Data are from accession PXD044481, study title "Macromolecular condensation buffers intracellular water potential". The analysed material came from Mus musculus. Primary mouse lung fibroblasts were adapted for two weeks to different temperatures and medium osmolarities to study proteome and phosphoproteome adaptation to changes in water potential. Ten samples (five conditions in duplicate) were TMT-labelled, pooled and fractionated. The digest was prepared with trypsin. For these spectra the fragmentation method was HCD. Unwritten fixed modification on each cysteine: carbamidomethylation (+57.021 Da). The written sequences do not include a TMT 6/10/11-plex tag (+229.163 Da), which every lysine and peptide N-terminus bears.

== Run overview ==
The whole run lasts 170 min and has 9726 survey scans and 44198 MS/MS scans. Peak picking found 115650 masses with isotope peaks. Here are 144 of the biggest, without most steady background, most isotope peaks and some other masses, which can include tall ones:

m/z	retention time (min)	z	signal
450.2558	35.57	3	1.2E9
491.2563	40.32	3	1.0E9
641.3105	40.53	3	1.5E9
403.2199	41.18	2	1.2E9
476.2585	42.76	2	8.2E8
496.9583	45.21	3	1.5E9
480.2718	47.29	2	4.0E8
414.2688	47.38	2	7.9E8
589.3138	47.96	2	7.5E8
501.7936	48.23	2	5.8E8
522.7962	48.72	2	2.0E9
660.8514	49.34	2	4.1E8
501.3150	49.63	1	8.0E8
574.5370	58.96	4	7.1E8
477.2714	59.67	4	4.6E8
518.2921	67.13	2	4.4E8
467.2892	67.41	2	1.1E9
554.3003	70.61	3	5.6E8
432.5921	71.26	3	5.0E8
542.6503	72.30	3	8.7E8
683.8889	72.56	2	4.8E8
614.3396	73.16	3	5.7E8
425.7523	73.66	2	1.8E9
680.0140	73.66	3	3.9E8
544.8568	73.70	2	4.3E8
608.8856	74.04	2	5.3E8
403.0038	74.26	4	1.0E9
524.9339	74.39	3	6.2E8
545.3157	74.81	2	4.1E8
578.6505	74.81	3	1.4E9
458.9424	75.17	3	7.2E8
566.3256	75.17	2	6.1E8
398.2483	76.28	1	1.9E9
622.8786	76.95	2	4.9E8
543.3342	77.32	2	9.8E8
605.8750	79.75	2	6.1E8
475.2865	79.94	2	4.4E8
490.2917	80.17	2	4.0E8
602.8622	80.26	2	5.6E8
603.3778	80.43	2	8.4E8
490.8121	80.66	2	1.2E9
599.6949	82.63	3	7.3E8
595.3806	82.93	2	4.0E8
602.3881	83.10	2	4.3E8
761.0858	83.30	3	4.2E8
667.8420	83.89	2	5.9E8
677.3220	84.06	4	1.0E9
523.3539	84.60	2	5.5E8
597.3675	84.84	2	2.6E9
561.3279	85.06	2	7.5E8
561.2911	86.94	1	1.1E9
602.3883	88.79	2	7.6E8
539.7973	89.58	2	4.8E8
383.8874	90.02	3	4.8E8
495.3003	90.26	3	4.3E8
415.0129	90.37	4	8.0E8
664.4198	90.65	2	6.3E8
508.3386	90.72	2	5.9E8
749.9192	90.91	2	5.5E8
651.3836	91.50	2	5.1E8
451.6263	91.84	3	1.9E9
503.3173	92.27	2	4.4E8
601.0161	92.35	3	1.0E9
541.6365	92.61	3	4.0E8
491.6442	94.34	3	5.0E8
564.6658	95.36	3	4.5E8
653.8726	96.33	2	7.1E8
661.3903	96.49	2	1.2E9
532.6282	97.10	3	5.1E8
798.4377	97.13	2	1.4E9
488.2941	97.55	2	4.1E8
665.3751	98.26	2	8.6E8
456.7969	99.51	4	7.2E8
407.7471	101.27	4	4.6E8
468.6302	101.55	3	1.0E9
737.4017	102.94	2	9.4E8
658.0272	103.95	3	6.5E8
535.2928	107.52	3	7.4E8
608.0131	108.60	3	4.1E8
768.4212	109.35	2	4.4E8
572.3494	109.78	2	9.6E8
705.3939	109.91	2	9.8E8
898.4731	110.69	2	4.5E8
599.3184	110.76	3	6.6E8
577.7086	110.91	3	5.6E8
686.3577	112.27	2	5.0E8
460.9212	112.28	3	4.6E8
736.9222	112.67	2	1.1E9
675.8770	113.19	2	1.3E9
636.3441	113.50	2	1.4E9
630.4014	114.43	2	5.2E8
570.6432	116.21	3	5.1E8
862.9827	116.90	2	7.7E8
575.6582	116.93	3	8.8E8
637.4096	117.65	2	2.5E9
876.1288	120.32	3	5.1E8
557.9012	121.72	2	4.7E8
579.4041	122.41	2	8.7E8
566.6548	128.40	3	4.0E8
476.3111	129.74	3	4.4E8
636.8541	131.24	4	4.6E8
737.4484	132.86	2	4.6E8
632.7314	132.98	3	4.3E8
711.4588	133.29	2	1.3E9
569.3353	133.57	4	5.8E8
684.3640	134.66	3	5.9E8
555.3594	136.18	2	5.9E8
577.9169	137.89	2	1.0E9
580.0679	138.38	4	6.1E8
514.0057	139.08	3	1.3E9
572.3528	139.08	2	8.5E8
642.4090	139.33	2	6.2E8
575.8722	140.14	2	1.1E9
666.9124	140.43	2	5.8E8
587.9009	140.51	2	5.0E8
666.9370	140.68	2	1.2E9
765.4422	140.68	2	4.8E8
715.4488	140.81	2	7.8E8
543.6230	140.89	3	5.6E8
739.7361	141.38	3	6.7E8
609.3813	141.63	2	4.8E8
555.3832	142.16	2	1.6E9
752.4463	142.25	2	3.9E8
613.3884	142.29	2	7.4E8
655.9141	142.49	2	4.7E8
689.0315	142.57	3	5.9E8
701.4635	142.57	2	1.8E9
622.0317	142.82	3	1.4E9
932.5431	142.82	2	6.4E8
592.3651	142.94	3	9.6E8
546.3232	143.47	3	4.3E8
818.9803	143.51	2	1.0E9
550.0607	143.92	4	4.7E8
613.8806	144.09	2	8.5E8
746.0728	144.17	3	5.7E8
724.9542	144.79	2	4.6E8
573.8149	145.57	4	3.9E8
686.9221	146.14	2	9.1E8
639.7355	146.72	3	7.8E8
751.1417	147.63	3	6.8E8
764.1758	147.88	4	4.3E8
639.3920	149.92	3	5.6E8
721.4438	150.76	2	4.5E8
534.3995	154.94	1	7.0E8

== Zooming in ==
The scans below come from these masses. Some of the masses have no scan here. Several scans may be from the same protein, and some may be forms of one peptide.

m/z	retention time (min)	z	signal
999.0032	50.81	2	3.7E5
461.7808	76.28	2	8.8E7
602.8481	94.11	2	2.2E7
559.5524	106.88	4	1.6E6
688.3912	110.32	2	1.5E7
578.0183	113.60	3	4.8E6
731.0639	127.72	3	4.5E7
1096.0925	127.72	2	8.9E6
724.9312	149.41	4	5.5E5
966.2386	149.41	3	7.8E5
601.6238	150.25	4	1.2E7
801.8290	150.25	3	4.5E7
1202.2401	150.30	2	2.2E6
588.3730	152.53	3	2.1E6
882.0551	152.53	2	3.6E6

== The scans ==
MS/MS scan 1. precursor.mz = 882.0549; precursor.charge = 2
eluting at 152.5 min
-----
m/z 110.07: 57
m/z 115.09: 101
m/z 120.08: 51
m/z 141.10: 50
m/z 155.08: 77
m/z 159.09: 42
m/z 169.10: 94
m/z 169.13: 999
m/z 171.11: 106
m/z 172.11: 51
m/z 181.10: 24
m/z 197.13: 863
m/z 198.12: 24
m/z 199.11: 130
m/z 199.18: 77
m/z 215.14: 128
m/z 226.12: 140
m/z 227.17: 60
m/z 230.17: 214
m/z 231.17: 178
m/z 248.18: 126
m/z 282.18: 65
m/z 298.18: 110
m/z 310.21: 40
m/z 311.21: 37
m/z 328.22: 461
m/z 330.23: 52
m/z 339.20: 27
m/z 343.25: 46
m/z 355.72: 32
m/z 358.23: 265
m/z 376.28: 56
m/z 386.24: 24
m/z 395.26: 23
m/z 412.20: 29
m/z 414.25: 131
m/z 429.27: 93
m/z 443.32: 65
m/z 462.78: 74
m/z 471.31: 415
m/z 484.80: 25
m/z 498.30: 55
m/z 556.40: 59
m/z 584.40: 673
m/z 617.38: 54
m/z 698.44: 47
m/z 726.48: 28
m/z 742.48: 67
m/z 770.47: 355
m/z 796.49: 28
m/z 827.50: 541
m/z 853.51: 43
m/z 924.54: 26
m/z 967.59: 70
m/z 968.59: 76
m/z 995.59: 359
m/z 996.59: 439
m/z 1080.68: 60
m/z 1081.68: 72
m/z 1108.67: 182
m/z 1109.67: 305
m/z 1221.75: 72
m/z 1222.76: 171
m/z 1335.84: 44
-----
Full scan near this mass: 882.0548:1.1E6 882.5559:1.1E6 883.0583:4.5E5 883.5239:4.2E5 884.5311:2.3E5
Candidate sequences: {"QLLWGPALLITPVL": "very strong"}
Source protein: Lysosomal alpha-glucosidase (Gaa, P70699)
Fragment annotation:
141.10  internal PA-CO
155.08  internal GP
159.09  Imm-W
169.10  internal PA
169.13  internal PV-CO
171.11  internal TP-CO
181.10  internal TP-H2O
197.13  internal PV
199.11  internal TP
199.18  internal LL-CO
215.14  internal IT
226.12  internal GPA
227.17  internal LL
230.17  tag ion
231.17  y2
282.18  internal PAL
298.18  internal TPV
310.21  y3-H2O
328.22  y3
330.23  a1
339.20  internal GPAL
358.23  b1
395.26  internal PALL
412.20  internal WGPA
429.27  y4
443.32  a2
471.31  b2
556.40  a3
584.40  b3
742.48  a4
770.47  b4
827.50  b5
924.54  b6
967.59  a7
968.59  a7 iso1
995.59  b7
996.59  b7 iso1
1080.68  a8
1081.68  a8 iso1
1108.67  b8
1221.75  b9

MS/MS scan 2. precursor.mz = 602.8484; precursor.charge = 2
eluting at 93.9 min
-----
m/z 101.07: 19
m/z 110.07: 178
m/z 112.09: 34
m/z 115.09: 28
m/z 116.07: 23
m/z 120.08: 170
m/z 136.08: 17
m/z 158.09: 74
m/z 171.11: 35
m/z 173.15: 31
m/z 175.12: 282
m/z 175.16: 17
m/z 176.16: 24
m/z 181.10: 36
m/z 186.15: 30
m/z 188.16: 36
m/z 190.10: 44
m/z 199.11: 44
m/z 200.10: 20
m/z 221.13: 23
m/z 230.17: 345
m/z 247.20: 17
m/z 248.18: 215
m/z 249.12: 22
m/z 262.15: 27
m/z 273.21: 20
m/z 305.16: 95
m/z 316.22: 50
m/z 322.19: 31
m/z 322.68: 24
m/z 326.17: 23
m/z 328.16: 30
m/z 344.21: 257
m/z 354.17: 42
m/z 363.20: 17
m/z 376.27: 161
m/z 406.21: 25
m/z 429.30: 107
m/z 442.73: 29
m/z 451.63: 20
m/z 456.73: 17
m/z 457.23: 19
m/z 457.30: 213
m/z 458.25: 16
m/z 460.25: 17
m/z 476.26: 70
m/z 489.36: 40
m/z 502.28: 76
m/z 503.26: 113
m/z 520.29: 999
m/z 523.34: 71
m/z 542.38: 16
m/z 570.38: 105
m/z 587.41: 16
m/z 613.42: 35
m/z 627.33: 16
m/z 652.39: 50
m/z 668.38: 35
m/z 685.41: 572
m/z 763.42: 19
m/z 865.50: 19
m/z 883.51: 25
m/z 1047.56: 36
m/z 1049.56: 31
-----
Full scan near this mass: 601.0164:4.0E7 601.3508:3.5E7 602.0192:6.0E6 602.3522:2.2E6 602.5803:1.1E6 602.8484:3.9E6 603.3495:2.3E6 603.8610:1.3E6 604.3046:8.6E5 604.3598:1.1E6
Candidate sequences: {"NIIDPTFR": "very strong"}
Source protein: Di-N-acetylchitobiase (Ctbs, Q8R242)
Fragment annotation:
112.09  Imm-R-NH3
120.08  Imm-F
158.09  y1-NH3
171.11  internal PT-CO
175.12  y1
181.10  internal PT-H2O
199.11  internal PT
221.13  internal TF-CO
230.17  tag ion
249.12  internal TF
305.16  y2-NH3
316.22  a1
322.19  y2
326.17  internal IDP
344.21  b1
406.21  y3-NH3
429.30  a2
457.30  b2
502.28  y4-H2O
503.26  y4-NH3
520.29  y4
542.38  a3
570.38  b3
668.38  b4-NH3
685.41  b4
865.50  b6-H2O
883.51  b6

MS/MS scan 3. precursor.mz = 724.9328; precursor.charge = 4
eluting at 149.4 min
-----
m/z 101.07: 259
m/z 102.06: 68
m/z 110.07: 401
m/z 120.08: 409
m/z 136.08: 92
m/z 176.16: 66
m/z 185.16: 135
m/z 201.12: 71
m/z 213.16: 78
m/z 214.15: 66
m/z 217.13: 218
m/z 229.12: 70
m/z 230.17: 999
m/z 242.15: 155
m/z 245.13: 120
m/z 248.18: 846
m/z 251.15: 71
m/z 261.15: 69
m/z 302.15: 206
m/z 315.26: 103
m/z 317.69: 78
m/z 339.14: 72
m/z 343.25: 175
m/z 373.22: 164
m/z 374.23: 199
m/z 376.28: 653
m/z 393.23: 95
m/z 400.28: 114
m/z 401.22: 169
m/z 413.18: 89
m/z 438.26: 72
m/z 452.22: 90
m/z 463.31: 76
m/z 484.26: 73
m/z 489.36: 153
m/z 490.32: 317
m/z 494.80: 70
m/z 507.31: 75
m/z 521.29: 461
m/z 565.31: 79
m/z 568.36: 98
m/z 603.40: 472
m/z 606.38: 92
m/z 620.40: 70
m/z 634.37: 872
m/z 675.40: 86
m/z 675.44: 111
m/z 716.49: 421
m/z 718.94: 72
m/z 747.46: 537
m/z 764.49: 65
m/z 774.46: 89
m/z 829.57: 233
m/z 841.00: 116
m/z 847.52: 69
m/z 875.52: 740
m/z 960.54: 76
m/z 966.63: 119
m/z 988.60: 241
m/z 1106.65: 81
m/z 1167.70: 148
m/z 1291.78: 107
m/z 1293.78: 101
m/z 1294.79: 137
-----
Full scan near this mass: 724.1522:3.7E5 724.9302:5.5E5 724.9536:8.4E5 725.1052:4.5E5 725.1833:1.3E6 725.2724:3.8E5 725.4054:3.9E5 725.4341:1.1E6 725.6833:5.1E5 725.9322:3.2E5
Candidate sequences: {"YQLLQLVEPFGVISNHLILNK": "very strong"}
Source protein: Matrin-3 (Matr3, Q8K310)
Fragment annotation:
101.07  Imm-Q
102.06  Imm-E
110.07  Imm-H
120.08  Imm-F
136.08  Imm-Y
185.16  internal LV-CO
201.12  internal IS
213.16  internal LV
214.15  internal QL-CO
217.13  internal PF-CO
229.12  internal VE
230.17  tag ion
242.15  internal QL
245.13  internal PF
251.15  internal HL
302.15  internal PFG
339.14  internal SNH
376.28  y1
393.23  b1
401.22  internal PFGV
452.22  internal ISNH
490.32  y2
521.29  b2
603.40  y3
606.38  a3
634.37  b3
716.49  y4
718.94  y11^2
747.46  b4
829.57  y5
841.00  y13^2
847.52  a5
875.52  b5
966.63  y6
988.60  b6
1167.70  y8

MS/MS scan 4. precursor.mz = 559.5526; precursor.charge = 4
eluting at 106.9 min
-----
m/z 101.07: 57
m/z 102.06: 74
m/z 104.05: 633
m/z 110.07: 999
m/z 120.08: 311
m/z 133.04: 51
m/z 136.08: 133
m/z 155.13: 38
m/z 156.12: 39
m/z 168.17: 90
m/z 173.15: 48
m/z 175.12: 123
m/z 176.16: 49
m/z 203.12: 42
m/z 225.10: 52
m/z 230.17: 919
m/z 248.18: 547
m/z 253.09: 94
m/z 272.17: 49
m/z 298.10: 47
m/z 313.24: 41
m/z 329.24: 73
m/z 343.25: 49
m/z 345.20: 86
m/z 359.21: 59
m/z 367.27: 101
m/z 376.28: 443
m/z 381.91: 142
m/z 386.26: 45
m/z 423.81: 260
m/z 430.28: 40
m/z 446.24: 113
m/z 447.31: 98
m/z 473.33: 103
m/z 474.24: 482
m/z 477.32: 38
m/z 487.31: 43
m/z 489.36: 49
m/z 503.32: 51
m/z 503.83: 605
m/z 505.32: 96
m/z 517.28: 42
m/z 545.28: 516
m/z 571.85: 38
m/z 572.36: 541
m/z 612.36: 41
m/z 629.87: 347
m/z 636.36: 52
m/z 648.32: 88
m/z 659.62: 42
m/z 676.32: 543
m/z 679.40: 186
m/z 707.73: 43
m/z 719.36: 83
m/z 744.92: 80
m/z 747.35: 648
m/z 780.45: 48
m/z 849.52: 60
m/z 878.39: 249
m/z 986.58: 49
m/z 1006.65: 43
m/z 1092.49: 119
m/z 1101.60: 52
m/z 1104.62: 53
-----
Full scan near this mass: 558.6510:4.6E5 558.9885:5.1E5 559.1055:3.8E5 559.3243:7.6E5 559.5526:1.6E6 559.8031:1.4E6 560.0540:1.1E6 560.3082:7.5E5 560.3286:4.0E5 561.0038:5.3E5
Candidate sequences: {"EDAMAMVDHCLKK": "very strong"}
Source protein: Matrin-3 (Matr3, Q8K310)
Fragment annotation:
102.06  Imm-E
104.05  Imm-M
110.07  Imm-H
133.04  Imm-C(cam)
225.10  internal DH-CO
230.17  tag ion
253.09  internal DH
298.10  internal HC
359.21  b1
367.27  y2^2
376.28  y1
381.91  y5^3
423.81  y3^2
446.24  a2
474.24  b2
503.83  y4^2
517.28  a3
545.28  b3
572.36  y5^2
629.87  y6^2
648.32  a4
676.32  b4
679.40  y7^2
719.36  a5
744.92  y8^2
747.35  b5
780.45  y9^2
878.39  b6
1006.65  y4
1092.49  b8

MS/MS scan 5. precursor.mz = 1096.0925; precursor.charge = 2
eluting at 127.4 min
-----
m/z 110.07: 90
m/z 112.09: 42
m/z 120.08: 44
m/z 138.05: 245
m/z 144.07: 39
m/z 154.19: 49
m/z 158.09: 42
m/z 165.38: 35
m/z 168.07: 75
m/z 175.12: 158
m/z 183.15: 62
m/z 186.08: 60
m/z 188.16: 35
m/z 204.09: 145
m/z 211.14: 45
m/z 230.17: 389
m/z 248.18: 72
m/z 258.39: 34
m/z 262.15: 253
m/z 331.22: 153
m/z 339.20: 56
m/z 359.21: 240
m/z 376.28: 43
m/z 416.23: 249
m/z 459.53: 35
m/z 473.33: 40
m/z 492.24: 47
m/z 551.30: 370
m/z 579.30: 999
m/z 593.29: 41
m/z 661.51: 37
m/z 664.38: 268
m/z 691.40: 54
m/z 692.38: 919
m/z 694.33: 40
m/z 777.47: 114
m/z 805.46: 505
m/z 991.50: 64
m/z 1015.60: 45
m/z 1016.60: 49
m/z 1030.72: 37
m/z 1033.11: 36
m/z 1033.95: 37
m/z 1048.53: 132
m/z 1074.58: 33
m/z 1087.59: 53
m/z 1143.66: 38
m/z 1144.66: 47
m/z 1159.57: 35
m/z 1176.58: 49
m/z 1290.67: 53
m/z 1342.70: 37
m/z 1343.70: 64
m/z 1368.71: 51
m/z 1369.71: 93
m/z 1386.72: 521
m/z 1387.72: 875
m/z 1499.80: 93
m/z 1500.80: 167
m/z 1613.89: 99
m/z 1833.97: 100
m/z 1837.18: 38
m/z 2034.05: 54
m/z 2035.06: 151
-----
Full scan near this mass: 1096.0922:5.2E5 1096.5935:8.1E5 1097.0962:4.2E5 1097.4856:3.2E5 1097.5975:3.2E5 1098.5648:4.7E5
Candidate sequences: {"EGYIIPLQGPSLTTTESR": "very strong"}
Source protein: Lysosomal alpha-glucosidase (Gaa, P70699)
Fragment annotation:
112.09  Imm-R-NH3
158.09  y1-NH3
175.12  y1
183.15  internal IP-CO
211.14  internal IP
230.17  tag ion
262.15  y2
331.22  a1
339.20  internal PLQ
359.21  b1
416.23  b2
492.24  y4
551.30  a3
579.30  b3
593.29  y5
664.38  a4
692.38  b4
694.33  y6
777.47  a5
805.46  b5
991.50  y9
1015.60  b7
1016.60  b7 iso1
1048.53  y10
1087.59  precursor-NH3^2
1143.66  b8
1144.66  b8 iso1
1159.57  y11-NH3
1176.58  y11
1368.71  y13-H2O
1386.72  y13
1387.72  y13 iso1
1499.80  y14
1500.80  y14 iso1

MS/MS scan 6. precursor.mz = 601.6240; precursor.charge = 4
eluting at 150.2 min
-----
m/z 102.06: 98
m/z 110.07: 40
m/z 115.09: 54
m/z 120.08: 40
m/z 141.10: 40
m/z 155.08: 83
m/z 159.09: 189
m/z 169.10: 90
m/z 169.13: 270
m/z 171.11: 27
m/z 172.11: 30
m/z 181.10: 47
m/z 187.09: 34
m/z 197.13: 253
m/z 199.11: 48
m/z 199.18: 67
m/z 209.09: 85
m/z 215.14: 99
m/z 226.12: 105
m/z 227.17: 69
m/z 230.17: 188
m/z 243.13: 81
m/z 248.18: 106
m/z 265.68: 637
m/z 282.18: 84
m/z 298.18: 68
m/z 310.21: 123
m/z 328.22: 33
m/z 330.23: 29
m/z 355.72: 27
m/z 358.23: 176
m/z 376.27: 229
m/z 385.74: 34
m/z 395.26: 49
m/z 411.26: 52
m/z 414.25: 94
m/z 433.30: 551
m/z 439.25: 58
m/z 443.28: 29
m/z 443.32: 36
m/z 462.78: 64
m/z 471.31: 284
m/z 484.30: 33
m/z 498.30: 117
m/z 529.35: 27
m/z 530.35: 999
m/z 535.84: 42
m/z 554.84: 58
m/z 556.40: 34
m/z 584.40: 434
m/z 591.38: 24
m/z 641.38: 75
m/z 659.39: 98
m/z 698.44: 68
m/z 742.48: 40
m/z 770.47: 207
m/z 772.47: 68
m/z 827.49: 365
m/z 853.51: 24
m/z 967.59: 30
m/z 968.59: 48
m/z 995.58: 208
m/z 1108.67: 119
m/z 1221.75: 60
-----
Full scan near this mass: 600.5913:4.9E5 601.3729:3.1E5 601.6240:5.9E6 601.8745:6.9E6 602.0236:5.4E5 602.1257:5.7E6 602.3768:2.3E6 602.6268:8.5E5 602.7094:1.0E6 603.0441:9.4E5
Compared with scan 1, this peptide measures about 640.37 Da heavier. The peaks in common include scan 1's b1, b2, b3, b4, b5, b7, b8 and b9. Moved by the same mass: that scan's y3 to 968.59 (y7 here).
Candidate sequences: {"QLLWGPALLITPVLEPGK": "very strong"}
Source protein: Lysosomal alpha-glucosidase (Gaa, P70699)
Fragment annotation:
102.06  Imm-E
141.10  internal PA-CO
155.08  internal GP
159.09  Imm-W
169.10  internal PA
169.13  internal PV-CO
171.11  internal TP-CO
181.10  internal TP-H2O
197.13  internal PV
199.11  internal TP
199.18  internal LL-CO
215.14  internal IT
226.12  internal GPA
227.17  internal LL
230.17  tag ion
243.13  internal LE
265.68  y3^2
282.18  internal PAL
298.18  internal TPV
310.21  internal PVL
328.22  internal LIT
330.23  a1
358.23  b1
376.27  y1
395.26  internal PALL
411.26  internal ITPV
433.30  y2
439.25  internal PVLE
443.32  a2
471.31  b2
530.35  y3
556.40  a3
584.40  b3
641.38  y4-H2O
659.39  y4
742.48  a4
770.47  b4
772.47  y5
827.49  b5
967.59  a7
968.59  y7
995.58  b7
1108.67  b8
1221.75  b9

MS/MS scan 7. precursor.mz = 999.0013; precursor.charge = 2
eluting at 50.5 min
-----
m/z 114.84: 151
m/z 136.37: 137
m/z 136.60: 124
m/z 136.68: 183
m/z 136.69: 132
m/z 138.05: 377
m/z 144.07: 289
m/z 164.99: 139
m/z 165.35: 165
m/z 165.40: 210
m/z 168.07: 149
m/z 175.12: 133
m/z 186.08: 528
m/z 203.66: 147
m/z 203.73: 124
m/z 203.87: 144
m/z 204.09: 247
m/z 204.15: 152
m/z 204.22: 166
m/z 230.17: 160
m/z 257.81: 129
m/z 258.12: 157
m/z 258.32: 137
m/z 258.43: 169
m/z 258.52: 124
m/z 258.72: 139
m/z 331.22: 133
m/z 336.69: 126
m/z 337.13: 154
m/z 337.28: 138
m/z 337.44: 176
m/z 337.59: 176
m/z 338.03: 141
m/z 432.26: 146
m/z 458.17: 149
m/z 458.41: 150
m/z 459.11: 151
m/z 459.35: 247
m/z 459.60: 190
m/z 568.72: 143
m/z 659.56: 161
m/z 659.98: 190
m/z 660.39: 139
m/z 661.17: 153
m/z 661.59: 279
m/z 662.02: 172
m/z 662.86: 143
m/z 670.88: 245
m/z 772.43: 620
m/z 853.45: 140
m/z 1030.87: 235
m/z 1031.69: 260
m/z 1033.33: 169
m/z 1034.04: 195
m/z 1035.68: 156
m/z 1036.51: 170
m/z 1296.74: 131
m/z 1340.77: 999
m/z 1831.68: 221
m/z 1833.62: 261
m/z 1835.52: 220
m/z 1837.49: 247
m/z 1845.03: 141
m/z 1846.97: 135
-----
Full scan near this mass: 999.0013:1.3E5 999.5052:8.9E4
Candidate sequences: no peptide assigned

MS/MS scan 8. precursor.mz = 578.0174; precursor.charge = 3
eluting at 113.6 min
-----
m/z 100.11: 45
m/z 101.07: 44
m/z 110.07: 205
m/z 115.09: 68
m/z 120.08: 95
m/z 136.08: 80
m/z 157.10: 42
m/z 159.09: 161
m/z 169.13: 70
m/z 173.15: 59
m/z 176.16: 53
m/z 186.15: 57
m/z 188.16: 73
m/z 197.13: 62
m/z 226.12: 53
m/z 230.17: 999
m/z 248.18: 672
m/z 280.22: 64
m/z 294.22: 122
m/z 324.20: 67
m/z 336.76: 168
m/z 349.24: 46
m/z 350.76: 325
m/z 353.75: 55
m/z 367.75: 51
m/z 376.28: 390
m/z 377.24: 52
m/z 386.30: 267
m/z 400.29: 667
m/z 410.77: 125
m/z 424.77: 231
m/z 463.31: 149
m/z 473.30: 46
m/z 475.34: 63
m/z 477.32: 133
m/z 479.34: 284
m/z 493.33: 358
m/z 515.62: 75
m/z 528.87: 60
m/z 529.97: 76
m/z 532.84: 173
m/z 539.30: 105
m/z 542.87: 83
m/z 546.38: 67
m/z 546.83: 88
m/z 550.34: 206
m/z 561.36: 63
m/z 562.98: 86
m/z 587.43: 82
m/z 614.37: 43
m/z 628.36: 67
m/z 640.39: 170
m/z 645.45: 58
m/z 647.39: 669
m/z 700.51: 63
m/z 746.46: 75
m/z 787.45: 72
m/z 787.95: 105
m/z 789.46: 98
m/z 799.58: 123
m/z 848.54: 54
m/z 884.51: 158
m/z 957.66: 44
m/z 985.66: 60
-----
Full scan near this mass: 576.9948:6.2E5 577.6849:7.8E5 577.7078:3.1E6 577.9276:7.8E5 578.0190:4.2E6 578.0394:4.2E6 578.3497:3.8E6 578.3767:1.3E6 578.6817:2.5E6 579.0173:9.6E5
Candidate sequences: {"FKNPFYTK": "very strong"}
Source protein: Myotubularin (Mtm1, Q9Z2C5)
Fragment annotation:
120.08  Imm-F
136.08  Imm-Y
230.17  tag ion
349.24  a1
367.75  b2^2
376.28  y1
377.24  b1
424.77  b3^2
473.30  b4^2
477.32  y2
546.83  b5^2
628.36  b6^2
640.39  y3
787.45  y4
848.54  b3
884.51  y5
Likely co-fragmented peptide: KLVWVPSSK (3+), giving y2 463.31, y3 550.34, y4 647.39, b2 700.51, y5 746.46, b3 799.58, b4 985.66

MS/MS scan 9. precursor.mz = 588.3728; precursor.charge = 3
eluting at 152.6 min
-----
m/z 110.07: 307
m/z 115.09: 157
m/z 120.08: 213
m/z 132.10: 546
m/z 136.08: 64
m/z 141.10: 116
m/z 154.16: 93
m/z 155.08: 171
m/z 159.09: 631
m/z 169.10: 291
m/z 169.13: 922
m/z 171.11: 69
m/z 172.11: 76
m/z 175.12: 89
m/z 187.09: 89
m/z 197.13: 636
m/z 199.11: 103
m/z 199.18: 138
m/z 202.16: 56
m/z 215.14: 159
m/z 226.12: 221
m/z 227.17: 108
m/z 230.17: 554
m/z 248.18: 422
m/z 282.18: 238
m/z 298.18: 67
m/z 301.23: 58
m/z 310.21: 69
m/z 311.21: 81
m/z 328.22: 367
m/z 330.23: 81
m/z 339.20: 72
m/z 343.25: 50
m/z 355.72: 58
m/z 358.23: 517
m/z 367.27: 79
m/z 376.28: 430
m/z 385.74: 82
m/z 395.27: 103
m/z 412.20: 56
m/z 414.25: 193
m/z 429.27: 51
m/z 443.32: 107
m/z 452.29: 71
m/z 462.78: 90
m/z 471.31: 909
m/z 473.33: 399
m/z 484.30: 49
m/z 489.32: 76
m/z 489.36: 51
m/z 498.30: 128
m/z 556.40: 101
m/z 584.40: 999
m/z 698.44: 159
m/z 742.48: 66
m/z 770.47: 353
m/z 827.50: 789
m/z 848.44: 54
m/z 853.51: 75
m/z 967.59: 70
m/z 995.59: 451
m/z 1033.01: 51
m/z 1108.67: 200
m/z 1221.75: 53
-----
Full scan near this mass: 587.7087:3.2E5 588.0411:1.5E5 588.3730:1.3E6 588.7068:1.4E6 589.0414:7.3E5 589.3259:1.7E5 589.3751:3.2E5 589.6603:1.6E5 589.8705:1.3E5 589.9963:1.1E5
Same neutral mass as scan 1, at another charge and at about the same time. Shared peaks include scan 1's b3, b4, b5, b7, b8, b9, y3 and y4.
Candidate sequences: {"QLLWGPALLITPVL": "very strong"}
Source protein: Lysosomal alpha-glucosidase (Gaa, P70699)
Fragment annotation:
132.10  y1
141.10  internal PA-CO
155.08  internal GP
159.09  Imm-W
169.10  internal PA
169.13  internal PV-CO
171.11  internal TP-CO
197.13  internal PV
199.11  internal TP
199.18  internal LL-CO
215.14  internal IT
226.12  internal GPA
227.17  internal LL
230.17  tag ion
282.18  internal PAL
298.18  internal TPV
310.21  y3-H2O
328.22  y3
330.23  a1
339.20  internal GPAL
358.23  b1
395.27  internal PALL
412.20  internal WGPA
429.27  y4
443.32  a2
471.31  b2
556.40  a3
584.40  b3
742.48  a4
770.47  b4
827.50  b5
967.59  a7
995.59  b7
1108.67  b8
1221.75  b9

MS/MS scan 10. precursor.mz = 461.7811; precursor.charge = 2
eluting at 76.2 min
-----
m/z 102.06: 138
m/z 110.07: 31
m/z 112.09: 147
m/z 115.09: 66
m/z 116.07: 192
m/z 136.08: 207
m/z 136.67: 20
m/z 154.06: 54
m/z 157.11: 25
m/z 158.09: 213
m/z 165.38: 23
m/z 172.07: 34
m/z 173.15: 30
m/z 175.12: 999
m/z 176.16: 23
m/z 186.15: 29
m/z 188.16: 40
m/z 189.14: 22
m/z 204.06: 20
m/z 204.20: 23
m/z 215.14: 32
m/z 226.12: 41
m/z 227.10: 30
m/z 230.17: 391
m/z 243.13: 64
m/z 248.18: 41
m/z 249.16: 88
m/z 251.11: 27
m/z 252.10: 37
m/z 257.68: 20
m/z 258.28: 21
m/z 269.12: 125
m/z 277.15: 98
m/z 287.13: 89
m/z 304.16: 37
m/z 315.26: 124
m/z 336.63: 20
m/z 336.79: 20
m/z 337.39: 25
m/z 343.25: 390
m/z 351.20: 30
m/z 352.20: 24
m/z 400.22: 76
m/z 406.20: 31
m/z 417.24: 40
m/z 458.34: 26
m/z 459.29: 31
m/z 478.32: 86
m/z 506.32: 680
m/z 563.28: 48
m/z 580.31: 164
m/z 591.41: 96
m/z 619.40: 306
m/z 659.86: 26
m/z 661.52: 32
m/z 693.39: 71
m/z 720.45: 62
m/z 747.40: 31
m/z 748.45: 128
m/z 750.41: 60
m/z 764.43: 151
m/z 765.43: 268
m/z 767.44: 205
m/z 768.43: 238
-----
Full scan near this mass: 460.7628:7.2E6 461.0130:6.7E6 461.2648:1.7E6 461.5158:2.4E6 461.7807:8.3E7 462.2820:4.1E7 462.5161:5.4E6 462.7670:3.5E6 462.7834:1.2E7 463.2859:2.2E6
Candidate sequences: unidentified

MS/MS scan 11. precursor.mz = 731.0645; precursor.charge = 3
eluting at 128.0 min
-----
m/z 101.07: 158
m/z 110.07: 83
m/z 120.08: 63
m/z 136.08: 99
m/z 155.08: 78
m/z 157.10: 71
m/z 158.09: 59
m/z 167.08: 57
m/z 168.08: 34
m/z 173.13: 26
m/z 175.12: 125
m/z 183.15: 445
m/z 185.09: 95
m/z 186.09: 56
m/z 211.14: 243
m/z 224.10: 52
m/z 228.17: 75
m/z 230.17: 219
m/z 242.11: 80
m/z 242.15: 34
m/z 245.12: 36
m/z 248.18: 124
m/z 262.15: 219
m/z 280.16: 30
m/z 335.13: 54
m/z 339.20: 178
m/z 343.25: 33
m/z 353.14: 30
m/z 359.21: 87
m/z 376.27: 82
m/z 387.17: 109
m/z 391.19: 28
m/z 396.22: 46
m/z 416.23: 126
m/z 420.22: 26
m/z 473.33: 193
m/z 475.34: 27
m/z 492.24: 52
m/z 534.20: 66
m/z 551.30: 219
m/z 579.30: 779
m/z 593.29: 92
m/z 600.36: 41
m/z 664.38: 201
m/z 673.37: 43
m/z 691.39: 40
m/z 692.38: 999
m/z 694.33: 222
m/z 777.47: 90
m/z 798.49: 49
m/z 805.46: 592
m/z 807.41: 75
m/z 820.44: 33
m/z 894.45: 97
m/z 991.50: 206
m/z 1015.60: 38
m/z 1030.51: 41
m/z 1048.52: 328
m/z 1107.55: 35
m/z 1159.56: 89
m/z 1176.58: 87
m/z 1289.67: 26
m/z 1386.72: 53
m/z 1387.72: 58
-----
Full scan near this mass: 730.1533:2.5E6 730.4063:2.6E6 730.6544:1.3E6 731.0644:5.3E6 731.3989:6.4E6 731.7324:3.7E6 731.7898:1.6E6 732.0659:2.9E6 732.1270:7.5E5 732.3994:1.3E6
Same neutral mass as scan 5, in a different charge state. Shared peaks include scan 5's y2, y4, y5, y6, y9, y10, y11 and y13.
Candidate sequences: {"EGYIIPLQGPSLTTTESR": "very strong"}
Source protein: Lysosomal alpha-glucosidase (Gaa, P70699)
Fragment annotation:
101.07  Imm-Q
136.08  Imm-Y
155.08  internal GP
157.10  internal PS-CO
158.09  y1-NH3
167.08  internal PS-H2O
175.12  y1
183.15  internal IP-CO
185.09  internal PS
186.09  internal QG
211.14  internal IP
224.10  internal GPS-H2O
230.17  tag ion
242.11  internal GPS
242.15  internal LQ
245.12  y2-NH3
262.15  y2
339.20  internal PLQ
359.21  b1
391.19  y3
396.22  internal PLQG
416.23  b2
492.24  y4
551.30  a3
579.30  b3
593.29  y5
664.38  a4
692.38  b4
694.33  y6
777.47  a5
805.46  b5
807.41  y7
894.45  y8
991.50  y9
1015.60  b7
1030.51  y10-H2O
1048.52  y10
1159.56  y11-NH3
1176.58  y11
1289.67  y12
1386.72  y13
1387.72  y13 iso1

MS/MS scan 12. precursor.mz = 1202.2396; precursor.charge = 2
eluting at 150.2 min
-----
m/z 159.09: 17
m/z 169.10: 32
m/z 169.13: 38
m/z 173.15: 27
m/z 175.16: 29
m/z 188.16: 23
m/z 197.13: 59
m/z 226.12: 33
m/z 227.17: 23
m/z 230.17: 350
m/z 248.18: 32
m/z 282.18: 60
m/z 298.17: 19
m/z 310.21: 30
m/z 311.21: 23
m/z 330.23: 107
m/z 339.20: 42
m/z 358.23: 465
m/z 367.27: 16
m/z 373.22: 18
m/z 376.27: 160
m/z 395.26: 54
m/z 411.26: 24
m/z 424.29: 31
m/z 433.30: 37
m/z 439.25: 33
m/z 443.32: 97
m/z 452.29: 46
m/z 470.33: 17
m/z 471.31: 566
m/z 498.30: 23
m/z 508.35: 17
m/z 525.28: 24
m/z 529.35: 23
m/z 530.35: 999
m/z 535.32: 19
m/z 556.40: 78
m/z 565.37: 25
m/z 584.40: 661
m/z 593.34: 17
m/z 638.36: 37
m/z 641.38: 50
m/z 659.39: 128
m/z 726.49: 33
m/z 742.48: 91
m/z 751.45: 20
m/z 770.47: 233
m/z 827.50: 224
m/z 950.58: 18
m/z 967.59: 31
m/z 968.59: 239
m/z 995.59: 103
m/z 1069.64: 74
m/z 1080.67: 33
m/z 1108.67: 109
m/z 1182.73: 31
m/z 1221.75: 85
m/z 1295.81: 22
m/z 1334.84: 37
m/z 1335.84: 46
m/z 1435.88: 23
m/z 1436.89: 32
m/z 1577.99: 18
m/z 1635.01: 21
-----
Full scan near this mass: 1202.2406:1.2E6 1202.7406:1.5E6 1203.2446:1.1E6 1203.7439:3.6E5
The same neutral mass as scan 6, at another charge and at about the same time. The peaks in common include that scan's b7, b8, b9, y1, y2, y3, y4 and y7.
Candidate sequences: {"QLLWGPALLITPVLEPGK": "very strong"}
Source protein: Lysosomal alpha-glucosidase (Gaa, P70699)
Fragment annotation:
159.09  Imm-W
169.10  internal PA
169.13  internal PV-CO
197.13  internal PV
226.12  internal GPA
227.17  internal LL
230.17  tag ion
282.18  internal PAL
298.17  internal TPV
310.21  internal PVL
330.23  a1
339.20  internal GPAL
358.23  b1
376.27  y1
395.26  internal PALL
411.26  internal ITPV
433.30  y2
439.25  internal PVLE
443.32  a2
471.31  b2
508.35  internal PALLI
530.35  y3
556.40  a3
584.40  b3
641.38  y4-H2O
659.39  y4
742.48  a4
770.47  b4
827.50  b5
950.58  y7-H2O
967.59  a7
968.59  y7
995.59  b7
1069.64  y8
1080.67  a8
1108.67  b8
1182.73  y9
1221.75  b9
1295.81  y10
1334.84  b10
1335.84  b10 iso1
1435.88  b11
1436.89  b11 iso1

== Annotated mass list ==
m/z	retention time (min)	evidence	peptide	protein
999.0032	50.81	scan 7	not assigned	-
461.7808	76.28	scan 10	not assigned	-
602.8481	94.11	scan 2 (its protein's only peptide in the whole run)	NIIDPTFR	Ctbs (rests on one peptide)
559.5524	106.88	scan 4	EDAMAMVDHCLKK	Matr3
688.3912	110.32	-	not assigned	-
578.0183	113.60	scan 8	FKNPFYTK	Mtm1
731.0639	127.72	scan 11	EGYIIPLQGPSLTTTESR	Gaa
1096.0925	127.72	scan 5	EGYIIPLQGPSLTTTESR	Gaa
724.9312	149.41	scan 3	YQLLQLVEPFGVISNHLILNK	Matr3
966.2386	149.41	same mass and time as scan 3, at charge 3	YQLLQLVEPFGVISNHLILNK	Matr3
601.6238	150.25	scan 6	QLLWGPALLITPVLEPGK	Gaa
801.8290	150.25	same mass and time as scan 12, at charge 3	QLLWGPALLITPVLEPGK	Gaa
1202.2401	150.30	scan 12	QLLWGPALLITPVLEPGK	Gaa
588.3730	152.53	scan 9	QLLWGPALLITPVL	Gaa
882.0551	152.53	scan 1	QLLWGPALLITPVL	Gaa

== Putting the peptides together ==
- Scans 1, 5, 6, 9, 11 and 12: 3 peptides of Lysosomal alpha-glucosidase (Gaa, P70699). These scans cover residues 743-760 and 821-838 of its 953 residues.
- Scans 3 and 4: 2 peptides of Matrin-3 (Matr3, Q8K310). These scans cover residues 413-433 and 543-555 of its 846 residues.